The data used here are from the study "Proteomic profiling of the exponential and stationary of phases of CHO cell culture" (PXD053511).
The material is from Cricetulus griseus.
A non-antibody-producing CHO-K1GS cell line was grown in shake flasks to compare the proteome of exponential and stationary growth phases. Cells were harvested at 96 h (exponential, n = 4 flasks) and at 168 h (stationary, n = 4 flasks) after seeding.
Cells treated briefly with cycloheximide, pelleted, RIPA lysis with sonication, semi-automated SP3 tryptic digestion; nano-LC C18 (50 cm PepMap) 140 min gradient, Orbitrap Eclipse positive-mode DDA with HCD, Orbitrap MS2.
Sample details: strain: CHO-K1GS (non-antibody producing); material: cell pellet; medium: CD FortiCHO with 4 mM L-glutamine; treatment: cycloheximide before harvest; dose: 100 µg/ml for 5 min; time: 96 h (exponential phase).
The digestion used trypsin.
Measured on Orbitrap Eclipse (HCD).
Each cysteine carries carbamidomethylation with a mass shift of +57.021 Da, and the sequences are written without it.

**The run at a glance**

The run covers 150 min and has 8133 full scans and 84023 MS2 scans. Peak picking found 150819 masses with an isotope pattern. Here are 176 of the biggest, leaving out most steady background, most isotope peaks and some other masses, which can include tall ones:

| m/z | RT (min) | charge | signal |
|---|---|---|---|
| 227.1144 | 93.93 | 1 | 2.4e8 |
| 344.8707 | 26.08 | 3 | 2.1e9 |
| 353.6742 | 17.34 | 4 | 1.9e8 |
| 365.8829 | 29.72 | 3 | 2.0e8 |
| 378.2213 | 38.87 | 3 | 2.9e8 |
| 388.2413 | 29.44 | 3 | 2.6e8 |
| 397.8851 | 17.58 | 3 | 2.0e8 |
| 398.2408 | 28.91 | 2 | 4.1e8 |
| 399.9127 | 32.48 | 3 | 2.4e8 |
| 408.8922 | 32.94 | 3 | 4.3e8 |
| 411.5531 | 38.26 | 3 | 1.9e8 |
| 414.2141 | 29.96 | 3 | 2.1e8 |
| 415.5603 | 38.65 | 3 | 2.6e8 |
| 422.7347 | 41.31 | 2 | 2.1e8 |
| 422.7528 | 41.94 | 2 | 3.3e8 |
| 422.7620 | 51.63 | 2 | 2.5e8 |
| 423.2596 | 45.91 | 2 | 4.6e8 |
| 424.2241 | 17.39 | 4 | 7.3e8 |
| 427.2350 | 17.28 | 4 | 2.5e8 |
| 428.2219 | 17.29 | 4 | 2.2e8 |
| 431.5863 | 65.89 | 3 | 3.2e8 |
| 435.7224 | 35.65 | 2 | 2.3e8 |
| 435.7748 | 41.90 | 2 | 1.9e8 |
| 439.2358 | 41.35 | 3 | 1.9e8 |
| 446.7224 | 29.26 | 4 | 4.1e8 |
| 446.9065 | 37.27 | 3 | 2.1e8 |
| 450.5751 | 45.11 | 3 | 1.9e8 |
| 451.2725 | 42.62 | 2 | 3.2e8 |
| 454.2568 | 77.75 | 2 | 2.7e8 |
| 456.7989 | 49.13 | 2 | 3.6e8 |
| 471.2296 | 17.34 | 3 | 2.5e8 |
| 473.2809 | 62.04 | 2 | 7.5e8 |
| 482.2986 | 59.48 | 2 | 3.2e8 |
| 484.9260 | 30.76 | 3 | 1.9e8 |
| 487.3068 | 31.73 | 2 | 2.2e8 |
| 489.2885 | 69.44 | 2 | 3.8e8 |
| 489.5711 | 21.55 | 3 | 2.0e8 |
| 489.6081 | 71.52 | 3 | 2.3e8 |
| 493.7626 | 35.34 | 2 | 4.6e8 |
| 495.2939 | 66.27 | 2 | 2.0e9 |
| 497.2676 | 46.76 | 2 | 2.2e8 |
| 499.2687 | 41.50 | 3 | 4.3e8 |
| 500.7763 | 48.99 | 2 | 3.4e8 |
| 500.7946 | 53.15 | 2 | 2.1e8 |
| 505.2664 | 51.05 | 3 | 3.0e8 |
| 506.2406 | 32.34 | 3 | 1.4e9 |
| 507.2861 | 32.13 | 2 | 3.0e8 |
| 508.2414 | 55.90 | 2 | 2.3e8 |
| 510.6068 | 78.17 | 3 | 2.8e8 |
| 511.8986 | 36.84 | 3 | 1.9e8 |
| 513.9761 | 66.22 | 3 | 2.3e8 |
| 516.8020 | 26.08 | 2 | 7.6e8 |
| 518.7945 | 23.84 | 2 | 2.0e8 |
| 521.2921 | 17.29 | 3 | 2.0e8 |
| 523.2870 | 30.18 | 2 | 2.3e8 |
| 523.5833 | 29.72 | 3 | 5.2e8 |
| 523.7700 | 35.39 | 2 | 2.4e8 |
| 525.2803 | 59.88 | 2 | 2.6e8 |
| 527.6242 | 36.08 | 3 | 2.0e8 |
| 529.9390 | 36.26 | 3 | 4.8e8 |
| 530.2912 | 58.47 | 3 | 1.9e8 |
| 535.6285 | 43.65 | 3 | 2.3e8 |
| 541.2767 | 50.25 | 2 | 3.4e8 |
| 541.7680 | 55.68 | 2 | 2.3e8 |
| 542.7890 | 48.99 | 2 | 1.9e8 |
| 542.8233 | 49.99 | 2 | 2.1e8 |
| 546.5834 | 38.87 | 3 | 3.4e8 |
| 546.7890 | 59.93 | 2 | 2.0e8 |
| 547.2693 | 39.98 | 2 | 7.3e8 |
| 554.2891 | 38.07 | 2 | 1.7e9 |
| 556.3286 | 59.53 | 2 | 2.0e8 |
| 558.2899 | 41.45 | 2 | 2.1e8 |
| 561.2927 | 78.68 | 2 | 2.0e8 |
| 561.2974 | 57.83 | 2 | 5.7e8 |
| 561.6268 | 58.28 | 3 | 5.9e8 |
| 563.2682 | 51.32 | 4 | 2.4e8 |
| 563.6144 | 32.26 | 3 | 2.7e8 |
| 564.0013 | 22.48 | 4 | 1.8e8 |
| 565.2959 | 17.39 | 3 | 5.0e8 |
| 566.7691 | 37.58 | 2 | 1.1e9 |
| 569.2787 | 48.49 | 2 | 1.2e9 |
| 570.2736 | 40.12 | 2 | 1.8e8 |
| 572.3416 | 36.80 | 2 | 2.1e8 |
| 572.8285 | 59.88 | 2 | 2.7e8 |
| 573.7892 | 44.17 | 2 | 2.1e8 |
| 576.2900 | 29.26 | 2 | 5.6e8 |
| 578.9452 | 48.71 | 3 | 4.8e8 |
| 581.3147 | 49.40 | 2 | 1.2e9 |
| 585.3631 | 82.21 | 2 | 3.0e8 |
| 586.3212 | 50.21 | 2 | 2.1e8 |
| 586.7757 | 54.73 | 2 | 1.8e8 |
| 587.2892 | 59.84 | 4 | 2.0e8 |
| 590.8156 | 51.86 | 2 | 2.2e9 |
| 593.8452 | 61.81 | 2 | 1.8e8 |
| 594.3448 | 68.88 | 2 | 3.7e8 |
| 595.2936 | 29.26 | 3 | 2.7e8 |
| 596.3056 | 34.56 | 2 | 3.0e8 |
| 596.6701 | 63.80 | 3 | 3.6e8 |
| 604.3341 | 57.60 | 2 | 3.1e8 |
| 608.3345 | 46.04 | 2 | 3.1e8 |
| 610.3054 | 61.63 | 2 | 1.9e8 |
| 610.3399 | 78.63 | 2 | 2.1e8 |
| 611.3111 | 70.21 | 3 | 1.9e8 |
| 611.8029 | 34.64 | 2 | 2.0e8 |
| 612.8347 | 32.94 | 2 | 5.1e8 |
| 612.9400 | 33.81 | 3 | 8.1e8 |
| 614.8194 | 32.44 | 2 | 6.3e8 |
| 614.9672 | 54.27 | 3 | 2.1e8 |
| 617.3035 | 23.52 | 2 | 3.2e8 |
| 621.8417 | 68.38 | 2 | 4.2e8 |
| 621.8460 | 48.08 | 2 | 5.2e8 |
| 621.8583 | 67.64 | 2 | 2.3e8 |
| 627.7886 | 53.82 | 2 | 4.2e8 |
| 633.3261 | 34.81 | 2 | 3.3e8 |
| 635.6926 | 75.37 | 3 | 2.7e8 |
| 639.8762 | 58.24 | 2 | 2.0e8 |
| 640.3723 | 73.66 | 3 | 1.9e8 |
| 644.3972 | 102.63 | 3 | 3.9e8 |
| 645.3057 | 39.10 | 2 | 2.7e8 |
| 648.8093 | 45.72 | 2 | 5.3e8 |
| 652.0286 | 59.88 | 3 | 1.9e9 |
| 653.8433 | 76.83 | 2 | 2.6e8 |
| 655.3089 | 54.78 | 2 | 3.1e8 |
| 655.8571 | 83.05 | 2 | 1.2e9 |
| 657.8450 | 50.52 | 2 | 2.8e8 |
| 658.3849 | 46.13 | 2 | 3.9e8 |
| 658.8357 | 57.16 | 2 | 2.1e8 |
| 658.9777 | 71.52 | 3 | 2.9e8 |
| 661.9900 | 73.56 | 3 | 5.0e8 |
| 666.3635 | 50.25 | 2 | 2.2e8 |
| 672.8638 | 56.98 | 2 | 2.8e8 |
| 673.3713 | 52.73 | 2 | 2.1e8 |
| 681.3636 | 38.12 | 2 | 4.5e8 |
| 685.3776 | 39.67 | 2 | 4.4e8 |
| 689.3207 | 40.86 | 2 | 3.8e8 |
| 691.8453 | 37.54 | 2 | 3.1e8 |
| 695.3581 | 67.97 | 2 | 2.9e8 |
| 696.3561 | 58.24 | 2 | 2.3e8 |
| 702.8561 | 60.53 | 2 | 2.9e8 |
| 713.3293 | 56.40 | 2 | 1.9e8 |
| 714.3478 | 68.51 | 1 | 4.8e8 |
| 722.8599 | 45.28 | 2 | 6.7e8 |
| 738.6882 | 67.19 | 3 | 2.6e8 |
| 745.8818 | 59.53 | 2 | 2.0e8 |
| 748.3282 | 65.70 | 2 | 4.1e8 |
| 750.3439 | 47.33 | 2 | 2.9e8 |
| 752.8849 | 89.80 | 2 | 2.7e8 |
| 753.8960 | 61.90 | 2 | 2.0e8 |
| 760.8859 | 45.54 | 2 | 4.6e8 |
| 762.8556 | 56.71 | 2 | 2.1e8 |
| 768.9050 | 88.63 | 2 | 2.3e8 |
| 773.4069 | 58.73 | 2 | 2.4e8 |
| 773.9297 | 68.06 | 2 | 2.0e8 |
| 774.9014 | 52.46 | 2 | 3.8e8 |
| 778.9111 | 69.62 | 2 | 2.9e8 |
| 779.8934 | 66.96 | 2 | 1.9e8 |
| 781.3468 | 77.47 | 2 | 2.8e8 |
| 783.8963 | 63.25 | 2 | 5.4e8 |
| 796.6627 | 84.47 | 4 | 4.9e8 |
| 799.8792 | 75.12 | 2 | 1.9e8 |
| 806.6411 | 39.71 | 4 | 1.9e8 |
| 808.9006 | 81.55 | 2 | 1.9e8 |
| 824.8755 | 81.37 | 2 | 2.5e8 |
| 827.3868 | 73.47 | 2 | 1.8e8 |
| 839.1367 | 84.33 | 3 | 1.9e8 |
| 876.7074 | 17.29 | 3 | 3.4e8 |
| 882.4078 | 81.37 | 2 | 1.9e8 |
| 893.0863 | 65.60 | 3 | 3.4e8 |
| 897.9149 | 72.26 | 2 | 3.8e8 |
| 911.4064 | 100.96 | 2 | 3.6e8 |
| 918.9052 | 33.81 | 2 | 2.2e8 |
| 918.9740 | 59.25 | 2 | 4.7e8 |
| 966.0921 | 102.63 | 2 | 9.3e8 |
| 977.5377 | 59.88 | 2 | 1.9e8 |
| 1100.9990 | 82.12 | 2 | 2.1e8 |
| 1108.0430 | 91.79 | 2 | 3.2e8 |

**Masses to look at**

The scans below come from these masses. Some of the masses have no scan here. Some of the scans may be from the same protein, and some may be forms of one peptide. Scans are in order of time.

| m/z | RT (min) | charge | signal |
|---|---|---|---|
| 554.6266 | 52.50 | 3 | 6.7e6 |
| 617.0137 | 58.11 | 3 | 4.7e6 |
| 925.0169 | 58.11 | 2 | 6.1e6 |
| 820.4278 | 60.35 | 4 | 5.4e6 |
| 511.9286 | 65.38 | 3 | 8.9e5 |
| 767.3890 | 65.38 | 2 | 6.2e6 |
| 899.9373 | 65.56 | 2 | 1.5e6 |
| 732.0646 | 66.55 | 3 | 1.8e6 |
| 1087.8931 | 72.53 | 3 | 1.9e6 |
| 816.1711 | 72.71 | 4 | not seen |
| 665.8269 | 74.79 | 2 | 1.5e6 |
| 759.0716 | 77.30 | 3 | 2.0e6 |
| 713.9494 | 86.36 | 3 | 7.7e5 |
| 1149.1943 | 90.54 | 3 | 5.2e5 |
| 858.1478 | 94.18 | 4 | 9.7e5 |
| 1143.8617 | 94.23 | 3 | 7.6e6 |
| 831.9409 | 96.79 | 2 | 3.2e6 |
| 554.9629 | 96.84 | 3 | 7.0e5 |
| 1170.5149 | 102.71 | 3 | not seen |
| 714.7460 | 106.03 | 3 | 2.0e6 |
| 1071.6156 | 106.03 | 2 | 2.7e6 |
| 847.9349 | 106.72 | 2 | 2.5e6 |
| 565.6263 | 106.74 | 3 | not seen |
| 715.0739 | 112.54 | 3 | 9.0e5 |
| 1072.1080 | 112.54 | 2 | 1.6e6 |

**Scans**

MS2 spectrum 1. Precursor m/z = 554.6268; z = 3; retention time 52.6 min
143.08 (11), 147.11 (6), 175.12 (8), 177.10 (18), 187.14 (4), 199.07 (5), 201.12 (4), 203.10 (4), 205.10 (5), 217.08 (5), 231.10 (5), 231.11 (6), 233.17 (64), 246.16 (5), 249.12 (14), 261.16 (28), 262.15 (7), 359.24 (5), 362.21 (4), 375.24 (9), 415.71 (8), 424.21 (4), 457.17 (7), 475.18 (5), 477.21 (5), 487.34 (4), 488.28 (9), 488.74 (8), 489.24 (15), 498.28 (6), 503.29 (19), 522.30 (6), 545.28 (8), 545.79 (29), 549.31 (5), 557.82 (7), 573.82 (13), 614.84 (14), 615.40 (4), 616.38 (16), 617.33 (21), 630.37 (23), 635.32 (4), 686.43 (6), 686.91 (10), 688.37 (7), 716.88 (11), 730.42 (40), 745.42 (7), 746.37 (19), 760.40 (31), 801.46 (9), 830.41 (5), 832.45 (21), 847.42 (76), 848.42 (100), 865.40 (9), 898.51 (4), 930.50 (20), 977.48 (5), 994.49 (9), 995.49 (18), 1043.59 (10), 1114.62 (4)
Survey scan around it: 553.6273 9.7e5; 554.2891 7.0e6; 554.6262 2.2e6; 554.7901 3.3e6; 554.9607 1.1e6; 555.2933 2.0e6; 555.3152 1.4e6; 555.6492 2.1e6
Labelled peaks:
143.08: b2
147.11: y1
487.34: y4
522.30: y9(2+)
557.82: y10(2+)
614.84: y11(2+)
615.40: y5
686.43: y6
688.37: y12(2+)
716.88: y13(2+)
760.40: y14(2+)
801.46: y7
930.50: y8
1043.59: y9
1114.62: y10
ID: AASGFNAIEDAQALRK
Probability correct: 99%
Likely also present: LFTEEELAR [z=2] - y1 175.12, y2 246.16, b2 261.16, y3 359.24, b3 362.21, y4 488.28, y5 617.33, y6 746.37, y7 847.42, y8 994.49

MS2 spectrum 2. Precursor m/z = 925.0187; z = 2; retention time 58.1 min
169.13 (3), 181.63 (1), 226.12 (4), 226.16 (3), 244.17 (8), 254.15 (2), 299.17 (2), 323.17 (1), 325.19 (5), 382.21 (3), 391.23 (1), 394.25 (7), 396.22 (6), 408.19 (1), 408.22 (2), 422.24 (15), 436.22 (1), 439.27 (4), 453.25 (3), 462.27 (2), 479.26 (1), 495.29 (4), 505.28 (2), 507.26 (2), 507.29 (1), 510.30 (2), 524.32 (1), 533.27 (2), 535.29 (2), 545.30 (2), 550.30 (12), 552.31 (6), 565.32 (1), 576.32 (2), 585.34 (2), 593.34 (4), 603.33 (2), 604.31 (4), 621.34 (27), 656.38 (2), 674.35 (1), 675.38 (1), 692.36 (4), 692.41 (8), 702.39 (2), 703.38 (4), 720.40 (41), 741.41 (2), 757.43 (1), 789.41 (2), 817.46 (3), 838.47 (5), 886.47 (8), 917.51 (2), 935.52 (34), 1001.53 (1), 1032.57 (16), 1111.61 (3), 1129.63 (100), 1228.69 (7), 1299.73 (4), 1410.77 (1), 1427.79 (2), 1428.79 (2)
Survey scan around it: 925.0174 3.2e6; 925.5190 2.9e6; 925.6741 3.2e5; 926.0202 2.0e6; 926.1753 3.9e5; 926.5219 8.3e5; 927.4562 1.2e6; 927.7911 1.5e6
Labelled peaks:
226.12: b3
226.16: y2-H2O
244.17: y2
254.15: GPV internal
299.17: VQA internal
323.17: b4
325.19: PVQ internal
382.21: GPVQ internal
391.23: VPPP internal
394.25: a5
396.22: PVQA internal
422.24: b5
462.27: PPPVA internal
495.29: PVQAV internal
533.27: b6-NH3
545.30: y5
550.30: b6
565.32: y11(2+)
585.34: PPPPPV internal
593.34: a7
603.33: b7-H2O
604.31: b7-NH3
621.34: b7
692.41: a8
702.39: b8-H2O
703.38: b8-NH3
720.40: b8
741.41: y7
817.46: b9
838.47: y8
917.51: y9-H2O
935.52: y9
1032.57: y10
1111.61: y11-H2O
1129.63: y11
1228.69: y12
1299.73: y13
1410.77: y14-NH3
1427.79: y14
1428.79: y14 isotope
ID: PAGPVQAVPPPPPVATEPK
Probability correct: 99%

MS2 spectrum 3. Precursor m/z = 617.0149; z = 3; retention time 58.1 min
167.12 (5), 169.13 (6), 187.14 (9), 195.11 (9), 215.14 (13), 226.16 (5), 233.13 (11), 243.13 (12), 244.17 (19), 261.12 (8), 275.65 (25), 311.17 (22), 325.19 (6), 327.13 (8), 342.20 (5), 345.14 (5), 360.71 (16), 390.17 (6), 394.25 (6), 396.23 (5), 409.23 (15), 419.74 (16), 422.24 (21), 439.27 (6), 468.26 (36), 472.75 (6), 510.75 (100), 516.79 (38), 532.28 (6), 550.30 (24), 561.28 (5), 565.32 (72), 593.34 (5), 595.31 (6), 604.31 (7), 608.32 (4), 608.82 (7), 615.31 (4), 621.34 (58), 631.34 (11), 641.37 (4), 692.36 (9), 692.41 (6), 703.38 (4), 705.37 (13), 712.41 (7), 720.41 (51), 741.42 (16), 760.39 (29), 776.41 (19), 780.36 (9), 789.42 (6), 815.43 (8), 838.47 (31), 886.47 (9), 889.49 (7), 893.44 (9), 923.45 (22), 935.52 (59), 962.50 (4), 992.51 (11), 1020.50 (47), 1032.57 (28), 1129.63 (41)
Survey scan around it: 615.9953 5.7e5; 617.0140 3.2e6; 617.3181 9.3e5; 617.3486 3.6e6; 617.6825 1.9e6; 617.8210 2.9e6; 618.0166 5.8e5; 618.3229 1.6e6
Same neutral mass as scan 2, at another charge and at about the same time. Shared peaks include that scan's b8, y2, y7, y8, y9, y10, y11 and y11(2+).
Labelled peaks:
167.12: PP-CO internal
195.11: PP internal
226.16: y2-H2O
244.17: y2
325.19: PVQ internal
394.25: a5
396.23: PVQA internal
419.74: y8(2+)
422.24: b5
468.26: y9(2+)
516.79: y10(2+)
550.30: b6
565.32: y11(2+)
593.34: a7
595.31: PPVATE internal
604.31: b7-NH3
621.34: b7
692.41: a8
703.38: b8-NH3
720.41: b8
741.42: y7
838.47: y8
935.52: y9
1032.57: y10
1129.63: y11
ID: PAGPVQAVPPPPPVATEPK
Probability correct: 99%

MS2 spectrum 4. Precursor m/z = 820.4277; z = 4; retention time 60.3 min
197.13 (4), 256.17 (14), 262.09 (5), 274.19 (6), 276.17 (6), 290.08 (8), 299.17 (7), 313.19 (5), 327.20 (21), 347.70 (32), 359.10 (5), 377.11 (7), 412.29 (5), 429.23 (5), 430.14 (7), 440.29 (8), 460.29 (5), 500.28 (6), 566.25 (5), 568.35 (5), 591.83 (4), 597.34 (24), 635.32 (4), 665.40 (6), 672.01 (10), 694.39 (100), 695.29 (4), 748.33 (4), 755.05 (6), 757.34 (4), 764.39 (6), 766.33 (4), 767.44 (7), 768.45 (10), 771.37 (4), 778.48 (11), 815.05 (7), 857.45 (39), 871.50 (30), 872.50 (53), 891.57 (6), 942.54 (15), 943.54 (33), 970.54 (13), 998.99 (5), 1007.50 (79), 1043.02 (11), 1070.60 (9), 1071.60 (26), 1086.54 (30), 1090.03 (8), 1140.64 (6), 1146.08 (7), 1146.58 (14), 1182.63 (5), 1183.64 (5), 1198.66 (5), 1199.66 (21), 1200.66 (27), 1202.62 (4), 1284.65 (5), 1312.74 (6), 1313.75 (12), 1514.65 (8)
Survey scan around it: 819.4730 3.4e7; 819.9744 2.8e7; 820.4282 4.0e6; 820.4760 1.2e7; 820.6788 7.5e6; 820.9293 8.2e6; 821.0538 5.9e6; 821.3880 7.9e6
Labelled peaks:
274.19: y2
299.17: y5(2+)
313.19: PSK internal
347.70: y6(2+)
429.23: y7(2+)
500.28: y4
566.25: b5-NH3
597.34: y5
694.39: y6
695.29: b6-NH3
757.34: b14-H2O(2+)
857.45: y7
970.54: y8
1090.03: b21-NH3(2+)
1140.64: y10
1146.08: b22-H2O(2+)
1146.58: b22-NH3(2+)
1202.62: b23-H2O(2+)
1284.65: b24-NH3(2+)
1514.65: b14-NH3
ID: QPVEEEASSKEESTPSKPVVGIIYPPPEVR
Probability correct: 90%
Likely also present: AALALQQAPSQVAITR [z=2] - b3 256.17, y2 276.17, b4 327.20, b5 440.29, y4 460.29, b6 568.35, b8 767.44, y8 871.50, y9 942.54, y10 1070.60, y11 1198.66

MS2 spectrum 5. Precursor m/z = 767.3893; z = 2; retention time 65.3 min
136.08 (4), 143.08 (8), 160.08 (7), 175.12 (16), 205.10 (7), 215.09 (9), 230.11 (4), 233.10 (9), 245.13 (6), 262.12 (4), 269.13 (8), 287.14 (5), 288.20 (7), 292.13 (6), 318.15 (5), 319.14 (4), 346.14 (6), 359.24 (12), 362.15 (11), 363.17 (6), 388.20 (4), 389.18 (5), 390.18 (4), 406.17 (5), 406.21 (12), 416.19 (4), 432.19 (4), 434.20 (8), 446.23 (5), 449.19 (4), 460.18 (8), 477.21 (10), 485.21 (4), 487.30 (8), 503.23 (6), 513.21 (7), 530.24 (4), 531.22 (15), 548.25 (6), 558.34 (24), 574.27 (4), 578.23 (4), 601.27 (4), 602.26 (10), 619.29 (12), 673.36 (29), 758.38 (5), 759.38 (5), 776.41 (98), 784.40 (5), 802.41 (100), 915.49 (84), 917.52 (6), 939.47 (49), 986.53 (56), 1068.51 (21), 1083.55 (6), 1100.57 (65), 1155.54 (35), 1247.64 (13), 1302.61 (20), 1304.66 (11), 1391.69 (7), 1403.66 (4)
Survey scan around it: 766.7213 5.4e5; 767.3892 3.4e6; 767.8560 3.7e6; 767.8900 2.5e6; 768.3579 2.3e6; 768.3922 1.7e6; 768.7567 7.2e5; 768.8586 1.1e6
Compared with scan 1, the neutral mass is about 128.09 Da lighter. The peaks in common include that scan's b2. Moved by the same mass: that scan's y4 to 359.24 (y3 here), y5 to 487.30 (y4 here), y6 to 558.34 (y5 here), y7 to 673.36 (y6 here), y8 to 802.41 (y7 here).
Labelled peaks:
143.08: b2
175.12: y1
230.11: b3
262.12: FN internal
269.13: b4-H2O
287.14: b4
288.20: y2
292.13: SGF internal
319.14: GFN internal
359.24: y3
363.17: ASGF internal
390.18: GFNA internal
406.17: SGFN internal
406.21: a5
416.19: b5-H2O
434.20: b5
487.30: y4
530.24: b6-H2O
531.22: b6-NH3
548.25: b6
558.34: y5
601.27: b7-H2O
602.26: b7-NH3
619.29: b7
673.36: y6
758.38: precursor-H2O(2+)
784.40: y7-H2O
802.41: y7
915.49: y8
986.53: y9
1083.55: y10-NH3
1100.57: y10
1247.64: y11
1304.66: y12
1391.69: y13
ID: AASGFNAIEDAQALR
Probability correct: 99%
Likely also present: MTFSEYPYNNLR [z=2] - b2 233.10, y6 776.41, y7 939.47, y8 1068.51, y9 1155.54, y10 1302.61, y11 1403.66

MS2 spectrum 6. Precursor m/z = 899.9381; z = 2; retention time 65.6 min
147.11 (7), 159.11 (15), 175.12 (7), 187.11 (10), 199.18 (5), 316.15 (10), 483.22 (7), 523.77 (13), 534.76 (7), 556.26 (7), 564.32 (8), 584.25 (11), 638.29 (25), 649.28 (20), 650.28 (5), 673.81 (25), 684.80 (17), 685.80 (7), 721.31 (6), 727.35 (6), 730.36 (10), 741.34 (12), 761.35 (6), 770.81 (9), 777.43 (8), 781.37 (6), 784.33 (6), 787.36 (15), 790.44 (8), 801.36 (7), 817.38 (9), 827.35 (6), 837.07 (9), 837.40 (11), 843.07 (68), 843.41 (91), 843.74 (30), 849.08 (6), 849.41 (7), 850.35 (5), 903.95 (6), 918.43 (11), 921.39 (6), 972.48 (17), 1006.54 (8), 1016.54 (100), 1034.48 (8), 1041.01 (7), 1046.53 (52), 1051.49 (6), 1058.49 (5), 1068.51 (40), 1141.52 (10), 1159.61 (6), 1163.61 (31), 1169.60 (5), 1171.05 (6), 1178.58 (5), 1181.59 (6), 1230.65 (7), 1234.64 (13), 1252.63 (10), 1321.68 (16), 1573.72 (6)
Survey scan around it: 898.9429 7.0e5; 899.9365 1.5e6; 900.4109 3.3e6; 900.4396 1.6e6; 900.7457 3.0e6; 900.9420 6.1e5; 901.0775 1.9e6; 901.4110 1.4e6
Labelled peaks:
175.12: y1
790.44: y8
1016.54: y10
1163.61: y11
1234.64: y12
1321.68: y13
ID: GTMSTSAFPESGSSLALR
Probability correct: 90%

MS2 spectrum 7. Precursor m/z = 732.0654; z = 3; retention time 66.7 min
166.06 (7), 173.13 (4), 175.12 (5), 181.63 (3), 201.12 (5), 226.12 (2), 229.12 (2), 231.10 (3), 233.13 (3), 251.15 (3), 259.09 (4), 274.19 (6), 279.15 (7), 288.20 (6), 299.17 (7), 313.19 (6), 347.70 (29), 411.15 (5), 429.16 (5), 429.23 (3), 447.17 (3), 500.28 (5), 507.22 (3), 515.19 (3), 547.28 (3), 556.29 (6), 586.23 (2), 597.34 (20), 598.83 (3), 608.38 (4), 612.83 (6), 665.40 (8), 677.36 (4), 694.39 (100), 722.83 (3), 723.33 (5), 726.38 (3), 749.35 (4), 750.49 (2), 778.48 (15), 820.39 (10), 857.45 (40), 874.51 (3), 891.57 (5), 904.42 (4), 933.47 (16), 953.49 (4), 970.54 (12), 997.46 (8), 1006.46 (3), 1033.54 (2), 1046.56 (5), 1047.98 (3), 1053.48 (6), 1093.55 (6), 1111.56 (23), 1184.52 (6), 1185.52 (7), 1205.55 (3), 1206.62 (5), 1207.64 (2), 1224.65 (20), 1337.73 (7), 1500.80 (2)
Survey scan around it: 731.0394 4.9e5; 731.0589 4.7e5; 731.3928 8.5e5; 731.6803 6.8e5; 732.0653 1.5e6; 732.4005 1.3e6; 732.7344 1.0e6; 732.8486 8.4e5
Against scan 4, the neutral mass is about 1084.51 Da lighter. Recurring here: that scan's y4, y5, y5(2+), y6, y6(2+), y7, y7(2+) and y8.
Labelled peaks:
175.12: y1
201.12: EV-CO internal
229.12: EV internal
231.10: a2
259.09: b2
274.19: y2
299.17: y5(2+)
313.19: PSK internal
347.70: y6(2+)
429.16: b4-H2O
429.23: y7(2+)
447.17: b4
500.28: y4
547.28: b11-H2O(2+)
556.29: b11(2+)
597.34: y5
608.38: PSKPVV internal
612.83: b12(2+)
677.36: y6-NH3
694.39: y6
726.38: precursor-NH3(3+)
857.45: y7
874.51: y16(2+)
970.54: y8
1093.55: b11-H2O
1111.56: b11
1224.65: b12
1337.73: b13
1500.80: b14
ID: EESTPSKPVVGIIYPPPEVR
Probability correct: 99%

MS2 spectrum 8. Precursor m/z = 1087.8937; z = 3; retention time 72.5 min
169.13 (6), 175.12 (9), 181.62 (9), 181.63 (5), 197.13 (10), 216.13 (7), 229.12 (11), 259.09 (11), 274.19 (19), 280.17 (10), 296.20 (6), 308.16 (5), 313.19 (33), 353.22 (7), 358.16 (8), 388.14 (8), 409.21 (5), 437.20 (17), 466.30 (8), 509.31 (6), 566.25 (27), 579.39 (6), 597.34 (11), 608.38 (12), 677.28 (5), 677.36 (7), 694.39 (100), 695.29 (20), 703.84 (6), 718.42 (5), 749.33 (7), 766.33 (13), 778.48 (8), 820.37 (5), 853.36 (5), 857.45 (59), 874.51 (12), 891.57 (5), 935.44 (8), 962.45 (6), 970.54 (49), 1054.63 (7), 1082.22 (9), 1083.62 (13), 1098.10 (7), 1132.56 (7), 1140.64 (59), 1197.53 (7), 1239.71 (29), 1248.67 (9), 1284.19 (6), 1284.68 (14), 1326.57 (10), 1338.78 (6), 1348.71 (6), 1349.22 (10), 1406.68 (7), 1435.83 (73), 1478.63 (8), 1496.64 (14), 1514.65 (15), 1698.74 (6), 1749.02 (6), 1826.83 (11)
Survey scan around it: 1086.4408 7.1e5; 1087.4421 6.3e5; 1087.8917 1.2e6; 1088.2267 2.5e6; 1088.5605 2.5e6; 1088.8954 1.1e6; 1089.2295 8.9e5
Relative to scan 4, the neutral mass is about 17.02 Da lighter. Recurring here: scan 4's y2, y5, y6, y7, y8 and y10.
Labelled peaks:
169.13: PV-CO internal
175.12: y1
197.13: PV internal
216.13: SK internal
229.12: VE internal
259.09: EE internal
274.19: y2
280.17: a3
296.20: PVV internal
308.16: b3
313.19: PSK internal
353.22: PVVG internal
358.16: VEE internal
388.14: EEE internal
409.21: a4
437.20: b4
466.30: PVVGI internal
509.31: PSKPV internal
566.25: b5
579.39: PVVGII internal
597.34: y5
608.38: PSKPVV internal
677.28: b6-H2O
677.36: y6-NH3
694.39: y6
695.29: b6
718.42: y13(2+)
766.33: b7
853.36: b8
857.45: y7
874.51: y16(2+)
962.45: b18(2+)
970.54: y8
1082.22: precursor-NH3(3+)
1083.62: y9
1140.64: y10
1197.53: b11
1239.71: y11
1248.67: y23(2+)
1284.19: y24(2+)
1284.68: y24(2+) isotope
1326.57: b12
1338.78: y12
1348.71: y25(2+)
1349.22: y25(2+) isotope
1435.83: y13
1496.64: b14-H2O
1514.65: b14
1698.74: b16
1826.83: b17
ID: (-17.03)-QPVEEEASSKEESTPSKPVVGIIYPPPEVR
Probability correct: 99%

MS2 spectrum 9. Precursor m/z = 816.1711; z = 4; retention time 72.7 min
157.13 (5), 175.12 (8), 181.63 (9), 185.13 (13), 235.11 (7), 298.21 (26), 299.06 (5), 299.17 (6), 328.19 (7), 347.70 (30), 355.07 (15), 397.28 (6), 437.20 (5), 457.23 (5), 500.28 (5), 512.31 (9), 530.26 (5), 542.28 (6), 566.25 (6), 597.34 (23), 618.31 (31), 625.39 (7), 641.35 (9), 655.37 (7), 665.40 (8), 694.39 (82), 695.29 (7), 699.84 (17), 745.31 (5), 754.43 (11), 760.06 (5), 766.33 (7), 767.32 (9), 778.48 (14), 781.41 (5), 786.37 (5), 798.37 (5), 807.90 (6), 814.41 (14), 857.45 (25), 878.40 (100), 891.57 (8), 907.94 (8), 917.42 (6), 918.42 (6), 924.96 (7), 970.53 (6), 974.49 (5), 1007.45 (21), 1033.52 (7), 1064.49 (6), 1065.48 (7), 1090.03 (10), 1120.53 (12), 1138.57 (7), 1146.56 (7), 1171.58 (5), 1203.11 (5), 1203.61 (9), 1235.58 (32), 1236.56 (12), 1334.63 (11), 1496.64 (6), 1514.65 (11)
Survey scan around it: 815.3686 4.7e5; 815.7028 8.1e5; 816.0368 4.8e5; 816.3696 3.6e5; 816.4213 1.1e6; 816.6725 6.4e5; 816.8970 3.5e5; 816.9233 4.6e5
Same neutral mass as scan 8, in a different charge state and at about the same time. Recurring here: that scan's b6, b7, b14, y1, y5, y6, y7 and y8.
Labelled peaks:
175.12: y1
299.17: y5(2+)
347.70: y6(2+)
437.20: b4
500.28: y4
566.25: b5
597.34: y5
694.39: y6
695.29: b6
766.33: b7
857.45: y7
970.53: y8
1090.03: b21(2+)
1146.56: b22(2+)
1203.11: b23(2+)
1203.61: b23(2+) isotope
1496.64: b14-H2O
1514.65: b14
ID: (-17.03)-QPVEEEASSKEESTPSKPVVGIIYPPPEVR
Probability correct: 90%
Likely also present: TKIDCDNLEQYFMQQGGGPDK [z=3] - y6 530.26, y8 786.37, y9 917.42, y10 1064.49

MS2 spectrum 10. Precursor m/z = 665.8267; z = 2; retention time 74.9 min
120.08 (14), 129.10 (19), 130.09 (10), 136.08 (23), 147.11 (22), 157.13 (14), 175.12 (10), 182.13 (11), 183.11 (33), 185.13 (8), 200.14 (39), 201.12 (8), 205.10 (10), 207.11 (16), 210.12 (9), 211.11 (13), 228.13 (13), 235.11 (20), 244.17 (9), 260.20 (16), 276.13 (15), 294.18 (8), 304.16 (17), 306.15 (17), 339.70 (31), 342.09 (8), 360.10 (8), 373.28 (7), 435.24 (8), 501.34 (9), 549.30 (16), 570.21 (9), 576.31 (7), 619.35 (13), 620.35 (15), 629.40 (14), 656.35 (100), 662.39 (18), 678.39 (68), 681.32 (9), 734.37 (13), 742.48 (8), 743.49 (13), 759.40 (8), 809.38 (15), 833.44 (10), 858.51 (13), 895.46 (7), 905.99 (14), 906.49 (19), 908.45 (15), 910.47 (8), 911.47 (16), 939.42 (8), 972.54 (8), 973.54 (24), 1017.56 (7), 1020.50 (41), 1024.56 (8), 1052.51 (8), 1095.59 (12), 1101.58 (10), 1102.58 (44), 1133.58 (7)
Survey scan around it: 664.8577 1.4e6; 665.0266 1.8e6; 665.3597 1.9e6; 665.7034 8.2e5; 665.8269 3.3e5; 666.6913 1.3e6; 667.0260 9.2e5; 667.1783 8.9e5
Labelled peaks:
120.08: imm F
136.08: imm Y
175.12: y1
205.10: b2
276.13: b3
304.16: y2
681.32: y5
809.38: y6
908.45: y7
ID: GFAFVQYVN(+0.98)ER
Probability correct: 90%

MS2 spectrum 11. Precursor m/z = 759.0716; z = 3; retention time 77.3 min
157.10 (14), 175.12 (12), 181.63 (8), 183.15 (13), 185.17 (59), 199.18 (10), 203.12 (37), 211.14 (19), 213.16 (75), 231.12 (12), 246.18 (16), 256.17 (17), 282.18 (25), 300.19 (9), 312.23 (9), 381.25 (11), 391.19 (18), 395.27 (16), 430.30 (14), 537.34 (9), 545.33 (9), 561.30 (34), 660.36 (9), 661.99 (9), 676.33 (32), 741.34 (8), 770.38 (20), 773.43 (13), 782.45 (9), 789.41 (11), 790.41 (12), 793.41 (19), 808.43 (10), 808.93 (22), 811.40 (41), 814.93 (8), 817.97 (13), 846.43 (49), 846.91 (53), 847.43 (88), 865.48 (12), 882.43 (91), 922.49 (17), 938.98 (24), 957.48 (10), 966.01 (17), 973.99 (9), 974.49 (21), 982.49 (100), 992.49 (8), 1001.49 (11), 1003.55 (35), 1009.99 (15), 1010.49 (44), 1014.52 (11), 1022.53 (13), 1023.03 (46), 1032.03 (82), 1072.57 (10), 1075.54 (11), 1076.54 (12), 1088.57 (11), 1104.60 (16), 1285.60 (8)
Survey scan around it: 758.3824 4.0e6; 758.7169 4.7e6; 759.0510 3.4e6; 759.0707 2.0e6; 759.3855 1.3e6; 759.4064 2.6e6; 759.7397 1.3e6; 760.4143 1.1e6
Labelled peaks:
185.17: a2
213.16: b2
246.18: y2
256.17: LAA internal
282.18: LVS-H2O internal
300.19: LVS internal
312.23: b3
381.25: b4-H2O
430.30: y4
545.33: y5
660.36: y6
676.33: y12(2+)
808.43: b16(2+)
811.40: y15(2+)
846.91: y16(2+)
882.43: y17(2+)
938.98: y18(2+)
973.99: y19-NH3(2+)
982.49: y19(2+)
1032.03: y20(2+)
1088.57: y21(2+)
ID: VLVSLAAGGRDEGNYLDDALVK
Probability correct: 99%

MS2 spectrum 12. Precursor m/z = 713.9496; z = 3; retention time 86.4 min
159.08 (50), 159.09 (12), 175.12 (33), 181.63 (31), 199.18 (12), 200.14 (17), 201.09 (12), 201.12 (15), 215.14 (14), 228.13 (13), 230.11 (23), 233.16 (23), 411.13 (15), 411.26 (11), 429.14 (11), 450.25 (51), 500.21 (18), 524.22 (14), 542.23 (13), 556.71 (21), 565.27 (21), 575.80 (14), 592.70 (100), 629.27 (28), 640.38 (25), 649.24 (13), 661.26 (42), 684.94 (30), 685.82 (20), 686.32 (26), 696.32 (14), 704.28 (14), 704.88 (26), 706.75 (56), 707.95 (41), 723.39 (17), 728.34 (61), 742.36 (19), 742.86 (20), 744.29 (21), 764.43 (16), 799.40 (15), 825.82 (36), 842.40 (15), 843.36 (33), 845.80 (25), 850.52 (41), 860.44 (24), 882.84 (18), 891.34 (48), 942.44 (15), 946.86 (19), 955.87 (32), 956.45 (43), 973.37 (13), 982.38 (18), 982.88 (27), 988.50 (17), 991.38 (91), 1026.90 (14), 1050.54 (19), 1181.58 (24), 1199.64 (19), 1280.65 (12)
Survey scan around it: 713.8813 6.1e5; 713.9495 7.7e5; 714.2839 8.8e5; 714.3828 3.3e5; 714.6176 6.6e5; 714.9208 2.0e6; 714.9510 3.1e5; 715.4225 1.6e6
Labelled peaks:
159.08: b2
175.12: y1
201.09: AE internal
230.11: b3
450.25: y3
565.27: y4
661.26: y16(3+)
684.94: y17(3+)
707.95: precursor-H2O(3+)
728.34: y5
744.29: y12(2+)
825.82: y13(2+)
843.36: y6
882.84: y14-NH3(2+)
891.34: y14(2+)
946.86: y15-H2O(2+)
955.87: y15(2+)
956.45: y7
982.38: y16-H2O(2+)
982.88: y16-NH3(2+)
991.38: y16(2+)
1026.90: y17(2+)
ID: SAAEMYGSSFDLDYDFQR, carrying a calcium ion in place of two protons (+37.947 Da) at an undetermined site
Probability correct: 90%

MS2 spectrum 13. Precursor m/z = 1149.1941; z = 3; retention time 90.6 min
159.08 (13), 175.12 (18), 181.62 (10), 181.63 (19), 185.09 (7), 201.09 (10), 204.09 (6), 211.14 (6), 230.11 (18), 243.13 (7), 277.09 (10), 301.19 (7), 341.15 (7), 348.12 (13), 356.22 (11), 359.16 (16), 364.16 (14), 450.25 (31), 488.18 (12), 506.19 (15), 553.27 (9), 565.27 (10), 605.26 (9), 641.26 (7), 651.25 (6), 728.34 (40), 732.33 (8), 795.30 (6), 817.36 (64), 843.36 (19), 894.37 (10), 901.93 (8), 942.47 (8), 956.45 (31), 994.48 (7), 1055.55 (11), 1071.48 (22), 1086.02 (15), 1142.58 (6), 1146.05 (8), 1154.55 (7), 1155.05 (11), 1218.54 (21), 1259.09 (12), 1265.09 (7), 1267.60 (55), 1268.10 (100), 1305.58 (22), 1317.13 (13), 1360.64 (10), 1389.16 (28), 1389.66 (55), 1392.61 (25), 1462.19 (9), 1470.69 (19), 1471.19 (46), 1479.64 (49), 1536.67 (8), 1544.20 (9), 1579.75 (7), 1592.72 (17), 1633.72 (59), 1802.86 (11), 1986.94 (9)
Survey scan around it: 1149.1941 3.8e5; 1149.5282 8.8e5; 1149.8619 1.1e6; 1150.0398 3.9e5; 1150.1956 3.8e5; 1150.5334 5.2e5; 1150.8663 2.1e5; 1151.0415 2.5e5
Labelled peaks:
159.08: b2
175.12: y1
185.09: PS internal
201.09: AE internal
211.14: PL internal
230.11: b3
277.09: EM(+15.99) internal
341.15: b4-H2O
348.12: AEM(+15.99) internal
359.16: b4
364.16: PEH internal
450.25: y3
488.18: b5-H2O
506.19: b5
565.27: y4
605.26: b6-CH4SO
651.25: b6-H2O
728.34: y5
795.30: b8-H2O
843.36: y6
894.37: b9-H2O
901.93: y15(2+)
956.45: y7
1071.48: y8
1086.02: y19(2+)
1154.55: y20(2+)
1155.05: y20(2+) isotope
1218.54: y9
1259.09: y22-NH3(2+)
1267.60: y22(2+)
1268.10: y22(2+) isotope
1305.58: y10
1317.13: y23(2+)
1360.64: y24(2+)
1389.16: y25(2+)
1389.66: y25(2+) isotope
1392.61: y11
1462.19: y26-NH3(2+)
1470.69: y26(2+)
1471.19: y26(2+) isotope
1479.64: y12
1544.20: y27(2+)
1592.72: y13
1802.86: y15
1986.94: y17
ID: SAAEM(+15.99)YGSVPEHPSPSPLLSSSFDLDYDFQR
Probability correct: 99%
Likely also present: ELLFYPPSMEATVSGESCPGK [z=2] - b2 243.13, y3 301.19, b3 356.22, y15 1536.67, y16 1633.72

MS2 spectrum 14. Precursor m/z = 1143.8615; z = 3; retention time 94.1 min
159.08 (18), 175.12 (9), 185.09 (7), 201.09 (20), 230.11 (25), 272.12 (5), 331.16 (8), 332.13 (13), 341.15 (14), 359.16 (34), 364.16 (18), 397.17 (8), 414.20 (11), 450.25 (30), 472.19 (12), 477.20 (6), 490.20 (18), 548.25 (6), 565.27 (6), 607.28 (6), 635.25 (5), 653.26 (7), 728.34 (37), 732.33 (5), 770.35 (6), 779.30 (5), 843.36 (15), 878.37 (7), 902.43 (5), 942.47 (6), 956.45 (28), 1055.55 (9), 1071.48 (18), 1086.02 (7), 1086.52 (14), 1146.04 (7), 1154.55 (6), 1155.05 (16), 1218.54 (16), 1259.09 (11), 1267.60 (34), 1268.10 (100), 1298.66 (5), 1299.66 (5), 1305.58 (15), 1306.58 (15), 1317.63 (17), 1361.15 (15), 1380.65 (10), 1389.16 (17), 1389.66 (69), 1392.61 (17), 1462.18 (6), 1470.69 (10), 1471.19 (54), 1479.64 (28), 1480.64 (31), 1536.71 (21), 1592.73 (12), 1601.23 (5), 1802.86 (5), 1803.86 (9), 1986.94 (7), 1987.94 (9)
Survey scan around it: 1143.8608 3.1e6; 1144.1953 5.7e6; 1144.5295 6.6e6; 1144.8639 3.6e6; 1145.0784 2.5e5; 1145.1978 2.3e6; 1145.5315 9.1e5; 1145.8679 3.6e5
Against scan 13, the neutral mass is about 16.00 Da lighter. Recurring here: scan 13's y13, y15, y17, y19(2+), y20(2+), y22(2+), y25(2+) and y26(2+). Moved by the same mass: that scan's b5 to 490.20.
Labelled peaks:
159.08: b2
175.12: y1
185.09: PS internal
201.09: AE internal
230.11: b3
272.12: AAE internal
331.16: a4
332.13: AEM internal
341.15: b4-H2O
359.16: b4
364.16: PEH internal
450.25: y3
472.19: b5-H2O
490.20: b5
548.25: y4-NH3
565.27: y4
635.25: b6-H2O
653.26: b6
728.34: y5
779.30: b8-H2O
843.36: y6
878.37: b9-H2O
956.45: y7
1071.48: y8
1086.02: y19(2+)
1086.52: y19(2+) isotope
1146.04: y20-NH3(2+)
1154.55: y20(2+)
1155.05: y20(2+) isotope
1218.54: y9
1259.09: y22-NH3(2+)
1267.60: y22(2+)
1305.58: y10
1306.58: y10 isotope
1380.65: y25-NH3(2+)
1389.16: y25(2+)
1392.61: y11
1462.18: y26-NH3(2+)
1470.69: y26(2+)
1479.64: y12
1480.64: y12 isotope
1592.73: y13
1802.86: y15
1803.86: y15 isotope
1986.94: y17
1987.94: y17 isotope
ID: SAAEMYGSVPEHPSPSPLLSSSFDLDYDFQR
Probability correct: 99%

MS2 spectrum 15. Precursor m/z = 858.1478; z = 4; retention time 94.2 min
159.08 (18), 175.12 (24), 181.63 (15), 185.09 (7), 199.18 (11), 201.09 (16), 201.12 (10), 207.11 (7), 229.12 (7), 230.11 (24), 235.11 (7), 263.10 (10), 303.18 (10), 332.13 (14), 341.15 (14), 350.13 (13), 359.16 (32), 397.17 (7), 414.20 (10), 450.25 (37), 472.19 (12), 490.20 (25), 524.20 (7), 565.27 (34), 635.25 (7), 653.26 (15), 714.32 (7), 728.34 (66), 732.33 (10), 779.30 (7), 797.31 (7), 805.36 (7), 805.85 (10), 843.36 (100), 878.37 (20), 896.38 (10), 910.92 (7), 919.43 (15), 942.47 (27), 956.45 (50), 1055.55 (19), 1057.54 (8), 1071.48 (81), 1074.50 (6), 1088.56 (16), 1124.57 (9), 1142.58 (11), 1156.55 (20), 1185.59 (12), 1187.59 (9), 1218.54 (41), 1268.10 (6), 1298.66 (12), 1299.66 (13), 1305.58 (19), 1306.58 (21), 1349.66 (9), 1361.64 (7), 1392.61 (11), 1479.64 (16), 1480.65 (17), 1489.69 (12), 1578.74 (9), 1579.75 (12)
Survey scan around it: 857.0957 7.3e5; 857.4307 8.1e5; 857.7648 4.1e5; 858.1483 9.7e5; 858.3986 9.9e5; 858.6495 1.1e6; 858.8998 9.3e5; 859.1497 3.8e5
Same neutral mass as scan 14, in a different charge state and at about the same time. The peaks in common include that scan's y5, y6, y7, y8, y9, y10, y11 and y12.
Labelled peaks:
159.08: b2
175.12: y1
185.09: PS internal
201.09: AE internal
201.12: LS internal
207.11: SF-CO internal
229.12: DL internal
230.11: b3
235.11: SF internal
263.10: FD internal
303.18: y2
332.13: AEM internal
341.15: b4-H2O
350.13: SFD internal
359.16: b4
450.25: y3
472.19: b5-H2O
490.20: b5
565.27: y4
635.25: b6-H2O
653.26: b6
728.34: y5
779.30: b8-H2O
797.31: b8
805.36: b16-H2O(2+)
805.85: b16-H2O(2+) isotope
843.36: y6
878.37: b9-H2O
896.38: b9
919.43: b18(2+)
956.45: y7
1071.48: y8
1218.54: y9
1305.58: y10
1306.58: y10 isotope
1392.61: y11
1479.64: y12
1480.65: y12 isotope
ID: SAAEMYGSVPEHPSPSPLLSSSFDLDYDFQR
Probability correct: 99%

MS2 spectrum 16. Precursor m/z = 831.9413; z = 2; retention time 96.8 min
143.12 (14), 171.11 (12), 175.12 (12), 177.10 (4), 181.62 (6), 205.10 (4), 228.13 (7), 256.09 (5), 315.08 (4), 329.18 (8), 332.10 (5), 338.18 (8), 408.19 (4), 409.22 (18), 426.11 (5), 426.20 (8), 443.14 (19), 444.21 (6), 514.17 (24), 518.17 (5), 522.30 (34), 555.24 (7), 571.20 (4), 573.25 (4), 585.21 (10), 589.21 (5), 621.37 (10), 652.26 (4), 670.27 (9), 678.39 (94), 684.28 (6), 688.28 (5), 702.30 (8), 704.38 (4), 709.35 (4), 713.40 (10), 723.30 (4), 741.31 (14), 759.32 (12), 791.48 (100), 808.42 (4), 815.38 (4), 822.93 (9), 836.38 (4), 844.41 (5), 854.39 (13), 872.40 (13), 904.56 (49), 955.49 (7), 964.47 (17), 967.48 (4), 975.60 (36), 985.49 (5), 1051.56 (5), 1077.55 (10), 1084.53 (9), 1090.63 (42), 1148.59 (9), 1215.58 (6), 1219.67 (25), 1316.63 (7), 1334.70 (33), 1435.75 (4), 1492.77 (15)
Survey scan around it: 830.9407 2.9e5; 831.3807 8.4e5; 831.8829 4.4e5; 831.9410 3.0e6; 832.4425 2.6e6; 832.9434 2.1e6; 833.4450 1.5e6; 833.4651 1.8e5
Labelled peaks:
143.12: a2
171.11: b2
175.12: y1
228.13: b3
329.18: b4
338.18: y2
409.22: y3
426.20: b5-H2O
444.21: b5
522.30: y4
555.24: b6-H2O
573.25: b6
621.37: y5
670.27: b7-H2O
678.39: y6
688.28: b7
741.31: b8-H2O
759.32: b8
791.48: y7
822.93: precursor-H2O(2+)
844.41: a9
854.39: b9-H2O
872.40: b9
904.56: y8
967.48: b10-H2O
975.60: y9
985.49: b10
1090.63: y10
1219.67: y11
1334.70: y12
1435.75: y13
1492.77: y14
ID: GLGTDEDAIIGVLAYR
Probability correct: 99%

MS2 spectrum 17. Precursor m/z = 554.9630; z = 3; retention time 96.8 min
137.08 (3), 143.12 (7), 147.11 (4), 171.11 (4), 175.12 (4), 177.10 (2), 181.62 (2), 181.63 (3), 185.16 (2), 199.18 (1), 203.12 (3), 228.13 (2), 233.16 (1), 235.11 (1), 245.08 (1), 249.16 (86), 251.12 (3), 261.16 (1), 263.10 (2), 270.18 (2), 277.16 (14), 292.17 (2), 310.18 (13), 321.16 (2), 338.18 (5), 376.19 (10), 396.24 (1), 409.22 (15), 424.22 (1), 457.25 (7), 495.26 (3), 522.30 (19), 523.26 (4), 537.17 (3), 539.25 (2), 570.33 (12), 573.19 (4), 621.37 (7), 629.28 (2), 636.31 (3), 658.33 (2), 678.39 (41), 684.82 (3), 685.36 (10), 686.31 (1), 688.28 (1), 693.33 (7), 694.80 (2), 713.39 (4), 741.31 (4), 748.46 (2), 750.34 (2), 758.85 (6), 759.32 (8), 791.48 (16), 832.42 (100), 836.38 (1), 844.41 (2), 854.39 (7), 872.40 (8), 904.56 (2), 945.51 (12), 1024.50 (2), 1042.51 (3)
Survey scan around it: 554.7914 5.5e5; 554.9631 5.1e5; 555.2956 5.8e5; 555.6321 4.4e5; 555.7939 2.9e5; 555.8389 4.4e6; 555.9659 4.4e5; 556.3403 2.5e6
Same neutral mass as scan 16, at another charge and at about the same time. Shared peaks include scan 16's y1, y2, y3, y4, y5, y6, y7 and y8.
Labelled peaks:
143.12: a2
171.11: b2
175.12: y1
228.13: b3
270.18: IGV internal
321.16: y2-NH3
338.18: y2
396.24: y7(2+)
409.22: y3
522.30: y4
621.37: y5
678.39: y6
688.28: b7
741.31: b8-H2O
759.32: b8
791.48: y7
844.41: a9
854.39: b9-H2O
872.40: b9
904.56: y8
1024.50: b11-H2O
1042.51: b11
ID: GLGTDEDAIIGVLAYR
Probability correct: 99%
Likely also present: YIFDLFYK [z=2] - y1 147.11, b2 277.16, y2 310.18, b3 424.22, y3 457.25, b4 539.25, y4 570.33, y5 685.36, y6 832.42, y7 945.51

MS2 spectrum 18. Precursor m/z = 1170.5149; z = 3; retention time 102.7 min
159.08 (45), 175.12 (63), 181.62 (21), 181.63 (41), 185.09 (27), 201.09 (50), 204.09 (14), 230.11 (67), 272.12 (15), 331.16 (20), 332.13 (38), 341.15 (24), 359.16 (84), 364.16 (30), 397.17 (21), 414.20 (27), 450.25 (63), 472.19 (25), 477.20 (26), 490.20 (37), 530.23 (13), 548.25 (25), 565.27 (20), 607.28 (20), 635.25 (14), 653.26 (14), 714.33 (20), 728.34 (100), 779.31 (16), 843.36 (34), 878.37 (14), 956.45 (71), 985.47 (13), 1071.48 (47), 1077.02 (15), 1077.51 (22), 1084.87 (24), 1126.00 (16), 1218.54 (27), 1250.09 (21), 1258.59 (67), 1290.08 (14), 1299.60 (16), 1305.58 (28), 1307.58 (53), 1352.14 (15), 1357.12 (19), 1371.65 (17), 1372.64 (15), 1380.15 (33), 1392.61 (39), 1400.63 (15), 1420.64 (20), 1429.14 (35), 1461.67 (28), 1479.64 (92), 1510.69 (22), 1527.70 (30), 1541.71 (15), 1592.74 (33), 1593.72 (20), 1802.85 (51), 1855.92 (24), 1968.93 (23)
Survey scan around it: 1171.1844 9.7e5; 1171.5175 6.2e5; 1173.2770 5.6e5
Relative to scan 14, this peptide measures about 79.96 Da heavier. Recurring here: that scan's y7, y8, y9, y10, y11, y12, y13 and y15. Shifted by that mass, divided by the ion's charge: that scan's y19(2+) to 1126.00, y22(2+) to 1307.58, y25(2+) to 1429.14, y26(2+) to 1510.69.
Labelled peaks:
159.08: b2
175.12: y1
185.09: PS internal
201.09: AE internal
230.11: b3
272.12: AAE internal
331.16: a4
332.13: AEM internal
341.15: b4-H2O
359.16: b4
364.16: PEH internal
450.25: y3
472.19: b5-H2O
490.20: b5
548.25: y4-NH3
565.27: y4
635.25: b6-H2O
653.26: b6
728.34: y5
779.31: b8-H2O
843.36: y6
878.37: b9-H2O
956.45: y7
1071.48: y8
1077.02: y19-H3PO4(2+)
1126.00: y19(2+)
1218.54: y9
1258.59: y22-H3PO4(2+)
1305.58: y10
1307.58: y22(2+)
1357.12: y23(2+)
1380.15: y25-H3PO4(2+)
1392.61: y11
1400.63: y24(2+)
1420.64: y25-NH3(2+)
1429.14: y25(2+)
1461.67: y26-H3PO4(2+)
1479.64: y12
1510.69: y26(2+)
1592.74: y13
1802.85: y15
1968.93: y17-H3PO4
ID: SAAEMYGSVPEHPSPS(+79.97)PLLSSSFDLDYDFQR
Probability correct: 60%
Lower-ranked matches: SAAEMYGSVPEHPS(+79.97)PSPLLSSSFDLDYDFQR (prob. 40%)

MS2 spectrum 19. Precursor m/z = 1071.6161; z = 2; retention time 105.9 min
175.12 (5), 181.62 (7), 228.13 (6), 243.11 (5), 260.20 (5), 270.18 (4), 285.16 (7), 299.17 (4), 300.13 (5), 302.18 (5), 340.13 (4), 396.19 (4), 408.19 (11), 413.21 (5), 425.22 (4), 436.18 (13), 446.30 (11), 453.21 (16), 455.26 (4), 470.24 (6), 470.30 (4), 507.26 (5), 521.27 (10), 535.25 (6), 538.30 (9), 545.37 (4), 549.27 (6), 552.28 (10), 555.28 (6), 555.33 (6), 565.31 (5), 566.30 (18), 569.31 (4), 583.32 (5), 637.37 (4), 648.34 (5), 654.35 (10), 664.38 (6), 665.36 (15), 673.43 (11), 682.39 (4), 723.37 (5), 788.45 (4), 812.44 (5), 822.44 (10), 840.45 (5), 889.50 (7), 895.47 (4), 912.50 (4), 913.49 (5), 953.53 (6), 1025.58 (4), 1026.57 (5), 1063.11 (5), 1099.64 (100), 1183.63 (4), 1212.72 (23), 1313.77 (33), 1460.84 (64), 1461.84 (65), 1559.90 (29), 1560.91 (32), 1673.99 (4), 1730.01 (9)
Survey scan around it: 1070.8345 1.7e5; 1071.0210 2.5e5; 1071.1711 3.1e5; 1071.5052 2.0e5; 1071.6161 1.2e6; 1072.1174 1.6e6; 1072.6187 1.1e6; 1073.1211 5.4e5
Labelled peaks:
228.13: b2
243.11: GQG internal
260.20: y2
270.18: GLV internal
285.16: b3
299.17: QGL internal
300.13: NGQ internal
396.19: b4-NH3
413.21: b4
446.30: y4
453.21: b5-NH3
470.24: b5
545.37: y5
555.28: PLTDQ internal
555.33: a6
565.31: b6-H2O
566.30: b6-NH3
583.32: b6
654.35: PLTDQV internal
664.38: b7-H2O
665.36: b7-NH3
673.43: y6
682.39: b7
788.45: y7
812.44: b8-NH3
889.50: y8
912.50: b9-H2O
913.49: b9-NH3
1025.58: b10-H2O
1063.11: precursor-NH3(2+)
1099.64: y10
1212.72: y11
1313.77: y12
1460.84: y13
1461.84: y13 isotope
1559.90: y14
1560.91: y14 isotope
1730.01: y16
ID: LNGQGLVFTLPLTDQVSVIK
Probability correct: 95%

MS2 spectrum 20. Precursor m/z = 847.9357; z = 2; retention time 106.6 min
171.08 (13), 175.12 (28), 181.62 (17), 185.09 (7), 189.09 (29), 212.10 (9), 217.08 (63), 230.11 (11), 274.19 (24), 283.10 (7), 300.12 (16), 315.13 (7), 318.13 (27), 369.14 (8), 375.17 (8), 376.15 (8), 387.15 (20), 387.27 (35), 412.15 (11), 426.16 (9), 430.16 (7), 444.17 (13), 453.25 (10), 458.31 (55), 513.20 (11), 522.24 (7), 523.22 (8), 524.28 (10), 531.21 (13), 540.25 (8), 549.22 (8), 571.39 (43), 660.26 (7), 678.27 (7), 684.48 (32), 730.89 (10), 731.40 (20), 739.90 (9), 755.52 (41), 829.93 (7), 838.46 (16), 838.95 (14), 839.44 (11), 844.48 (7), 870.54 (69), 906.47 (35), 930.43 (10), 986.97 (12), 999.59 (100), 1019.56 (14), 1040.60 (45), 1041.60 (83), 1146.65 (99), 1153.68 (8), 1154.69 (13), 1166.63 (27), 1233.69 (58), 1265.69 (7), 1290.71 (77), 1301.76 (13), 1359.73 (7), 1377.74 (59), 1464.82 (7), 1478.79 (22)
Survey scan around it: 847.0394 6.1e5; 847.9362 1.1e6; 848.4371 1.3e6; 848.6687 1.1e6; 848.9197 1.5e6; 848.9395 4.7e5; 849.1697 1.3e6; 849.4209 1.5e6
Labelled peaks:
175.12: y1
189.09: a2
217.08: b2
274.19: y2
300.12: b3-H2O
318.13: b3
387.15: b4-H2O
387.27: y3
444.17: b5-H2O
458.31: y4
531.21: b6-H2O
549.22: b6
571.39: y5
678.27: b7-H2O
684.48: y6
730.89: y14-H2O(2+)
739.90: y14(2+)
755.52: y7
870.54: y8
999.59: y9
1146.65: y10
1233.69: y11
1290.71: y12
1359.73: y13-H2O
1377.74: y13
1478.79: y14
ID: SETSGSFEDALLAIVR
Probability correct: 99%

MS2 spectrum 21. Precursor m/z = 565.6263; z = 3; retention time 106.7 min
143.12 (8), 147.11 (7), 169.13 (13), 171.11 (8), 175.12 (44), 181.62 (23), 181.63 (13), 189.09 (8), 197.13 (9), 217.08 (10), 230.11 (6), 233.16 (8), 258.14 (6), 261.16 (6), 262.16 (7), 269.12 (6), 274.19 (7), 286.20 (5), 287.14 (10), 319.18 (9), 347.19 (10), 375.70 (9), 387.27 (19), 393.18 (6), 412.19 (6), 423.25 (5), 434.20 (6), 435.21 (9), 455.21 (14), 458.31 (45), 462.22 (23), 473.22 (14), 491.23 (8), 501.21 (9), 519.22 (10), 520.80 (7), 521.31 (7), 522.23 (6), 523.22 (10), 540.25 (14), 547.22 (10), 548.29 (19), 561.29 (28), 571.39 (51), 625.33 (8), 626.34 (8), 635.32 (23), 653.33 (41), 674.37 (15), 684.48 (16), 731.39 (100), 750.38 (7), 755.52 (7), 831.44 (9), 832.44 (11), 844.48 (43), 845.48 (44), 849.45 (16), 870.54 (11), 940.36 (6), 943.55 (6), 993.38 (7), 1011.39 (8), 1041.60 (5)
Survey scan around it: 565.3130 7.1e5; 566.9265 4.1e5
The same neutral mass as scan 20, in a different charge state and at about the same time. The peaks in common include scan 20's y1, y2, y3, y4, y5, y6, y7 and y8.
Labelled peaks:
175.12: y1
189.09: a2
217.08: b2
274.19: y2
286.20: y5(2+)
387.27: y3
458.31: y4
571.39: y5
684.48: y6
755.52: y7
870.54: y8
940.36: b9
993.38: b10-H2O
1011.39: b10
ID: SETSGSFEDALLAIVR
Probability correct: 99%

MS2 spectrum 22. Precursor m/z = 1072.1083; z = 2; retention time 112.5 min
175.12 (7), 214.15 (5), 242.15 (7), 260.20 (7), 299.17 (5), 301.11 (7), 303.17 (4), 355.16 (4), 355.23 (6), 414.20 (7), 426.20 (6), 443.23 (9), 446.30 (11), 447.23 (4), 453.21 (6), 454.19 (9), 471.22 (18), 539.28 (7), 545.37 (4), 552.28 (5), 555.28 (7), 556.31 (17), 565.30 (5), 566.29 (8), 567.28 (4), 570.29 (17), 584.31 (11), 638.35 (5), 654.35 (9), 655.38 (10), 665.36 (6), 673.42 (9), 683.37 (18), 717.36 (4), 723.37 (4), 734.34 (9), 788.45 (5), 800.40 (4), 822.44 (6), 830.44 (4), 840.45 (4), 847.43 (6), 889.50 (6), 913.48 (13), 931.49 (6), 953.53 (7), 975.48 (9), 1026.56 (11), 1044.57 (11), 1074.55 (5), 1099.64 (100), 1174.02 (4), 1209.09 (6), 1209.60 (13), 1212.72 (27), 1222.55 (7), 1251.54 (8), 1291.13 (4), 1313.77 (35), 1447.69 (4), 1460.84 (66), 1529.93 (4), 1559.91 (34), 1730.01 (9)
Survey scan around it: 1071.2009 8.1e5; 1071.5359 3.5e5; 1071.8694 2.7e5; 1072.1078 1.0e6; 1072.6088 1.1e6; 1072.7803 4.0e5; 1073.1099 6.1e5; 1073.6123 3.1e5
Relative to scan 19, this peptide measures about 0.98 Da heavier. Recurring here: scan 19's y7, y8, y10, y11, y12, y13, y14 and y16. Shifted by that mass: that scan's b4 to 414.20, b5 to 471.22, b6 to 584.31, b7 to 683.37.
Labelled peaks:
260.20: y2
299.17: QGL internal
301.11: N(+0.98)GQ internal
414.20: b4
443.23: a5
446.30: y4
453.21: b5-H2O
454.19: b5-NH3
471.22: b5
545.37: y5
555.28: PLTDQ internal
556.31: a6
566.29: b6-H2O
567.28: b6-NH3
584.31: b6
654.35: PLTDQV internal
655.38: a7
665.36: b7-H2O
673.42: y6
683.37: b7
788.45: y7
830.44: b8
889.50: y8
913.48: b9-H2O
931.49: b9
1026.56: b10-H2O
1044.57: b10
1099.64: y10
1212.72: y11
1313.77: y12
1460.84: y13
1559.91: y14
1730.01: y16
ID: LN(+0.98)GQGLVFTLPLTDQVSVIK
Probability correct: 95%

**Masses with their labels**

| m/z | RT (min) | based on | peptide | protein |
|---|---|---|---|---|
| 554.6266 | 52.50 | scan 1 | AASGFNAIEDAQALRK | Anxa4 |
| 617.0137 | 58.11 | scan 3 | PAGPVQAVPPPPPVATEPK | Sf3a1 |
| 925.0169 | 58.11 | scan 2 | PAGPVQAVPPPPPVATEPK | Sf3a1 |
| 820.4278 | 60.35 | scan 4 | QPVEEEASSKEESTPSKPVVGIIYPPPEVR | Sf3a1 |
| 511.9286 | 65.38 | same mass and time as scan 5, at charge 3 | AASGFNAIEDAQALR | Anxa4 |
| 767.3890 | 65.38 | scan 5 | AASGFNAIEDAQALR | Anxa4 |
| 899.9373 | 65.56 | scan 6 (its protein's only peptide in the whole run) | GTMSTSAFPESGSSLALR | Transmembrane protein 242 (A0A061IGJ3) (rests on one peptide) |
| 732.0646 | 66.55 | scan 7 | EESTPSKPVVGIIYPPPEVR | Sf3a1 |
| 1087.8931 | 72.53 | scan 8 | (-17.03)-QPVEEEASSKEESTPSKPVVGIIYPPPEVR | Sf3a1 |
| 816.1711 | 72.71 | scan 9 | (-17.03)-QPVEEEASSKEESTPSKPVVGIIYPPPEVR | Sf3a1 |
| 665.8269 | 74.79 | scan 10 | GFAFVQYVN(+0.98)ER | Hnrnpc |
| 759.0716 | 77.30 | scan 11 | VLVSLAAGGRDEGNYLDDALVK | Anxa4 |
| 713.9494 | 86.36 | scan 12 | SAAEMYGSSFDLDYDFQR plus a calcium ion in place of two protons (+37.947 Da), site not determined | a variant or close relative of Hnrnpc |
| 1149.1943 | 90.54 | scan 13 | SAAEM(+15.99)YGSVPEHPSPSPLLSSSFDLDYDFQR | Hnrnpc |
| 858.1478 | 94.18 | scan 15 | SAAEMYGSVPEHPSPSPLLSSSFDLDYDFQR | Hnrnpc |
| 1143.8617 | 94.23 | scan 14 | SAAEMYGSVPEHPSPSPLLSSSFDLDYDFQR | Hnrnpc |
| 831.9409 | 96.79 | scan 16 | GLGTDEDAIIGVLAYR | Anxa4 |
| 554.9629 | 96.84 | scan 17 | GLGTDEDAIIGVLAYR | Anxa4 |
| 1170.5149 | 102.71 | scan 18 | SAAEMYGSVPEHPSPS(+79.97)PLLSSSFDLDYDFQR (site uncertain) | Hnrnpc |
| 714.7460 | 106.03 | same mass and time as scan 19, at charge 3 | LNGQGLVFTLPLTDQVSVIK | Sf3a1 |
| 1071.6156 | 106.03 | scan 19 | LNGQGLVFTLPLTDQVSVIK | Sf3a1 |
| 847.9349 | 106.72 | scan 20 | SETSGSFEDALLAIVR | Anxa4 |
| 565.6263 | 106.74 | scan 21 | SETSGSFEDALLAIVR | Anxa4 |
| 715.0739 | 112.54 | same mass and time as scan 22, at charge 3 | LN(+0.98)GQGLVFTLPLTDQVSVIK | Sf3a1 |
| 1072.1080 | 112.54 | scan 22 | LN(+0.98)GQGLVFTLPLTDQVSVIK | Sf3a1 |

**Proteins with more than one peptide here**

- Scans 1, 5, 11, 16, 17, 20 and 21: 5 peptides of Annexin (Anxa4, A0A8C2LTE8). These scans cover residues 10-25, 29-44, 151-172 and 226-241 of its 319 residues.
- Scans 2, 3, 4, 7, 8, 9, 19 and 22: 4 peptides of Splicing factor 3A subunit 1 (Sf3a1, G3I142). These scans cover residues 2-50 and 722-741 of its 793 residues.
- Scans 10, 12, 13, 14, 15 and 18: 3 peptides of Heterogeneous nuclear ribonucleoprotein C (Hnrnpc, A0A061IJX8) or of its close relatives.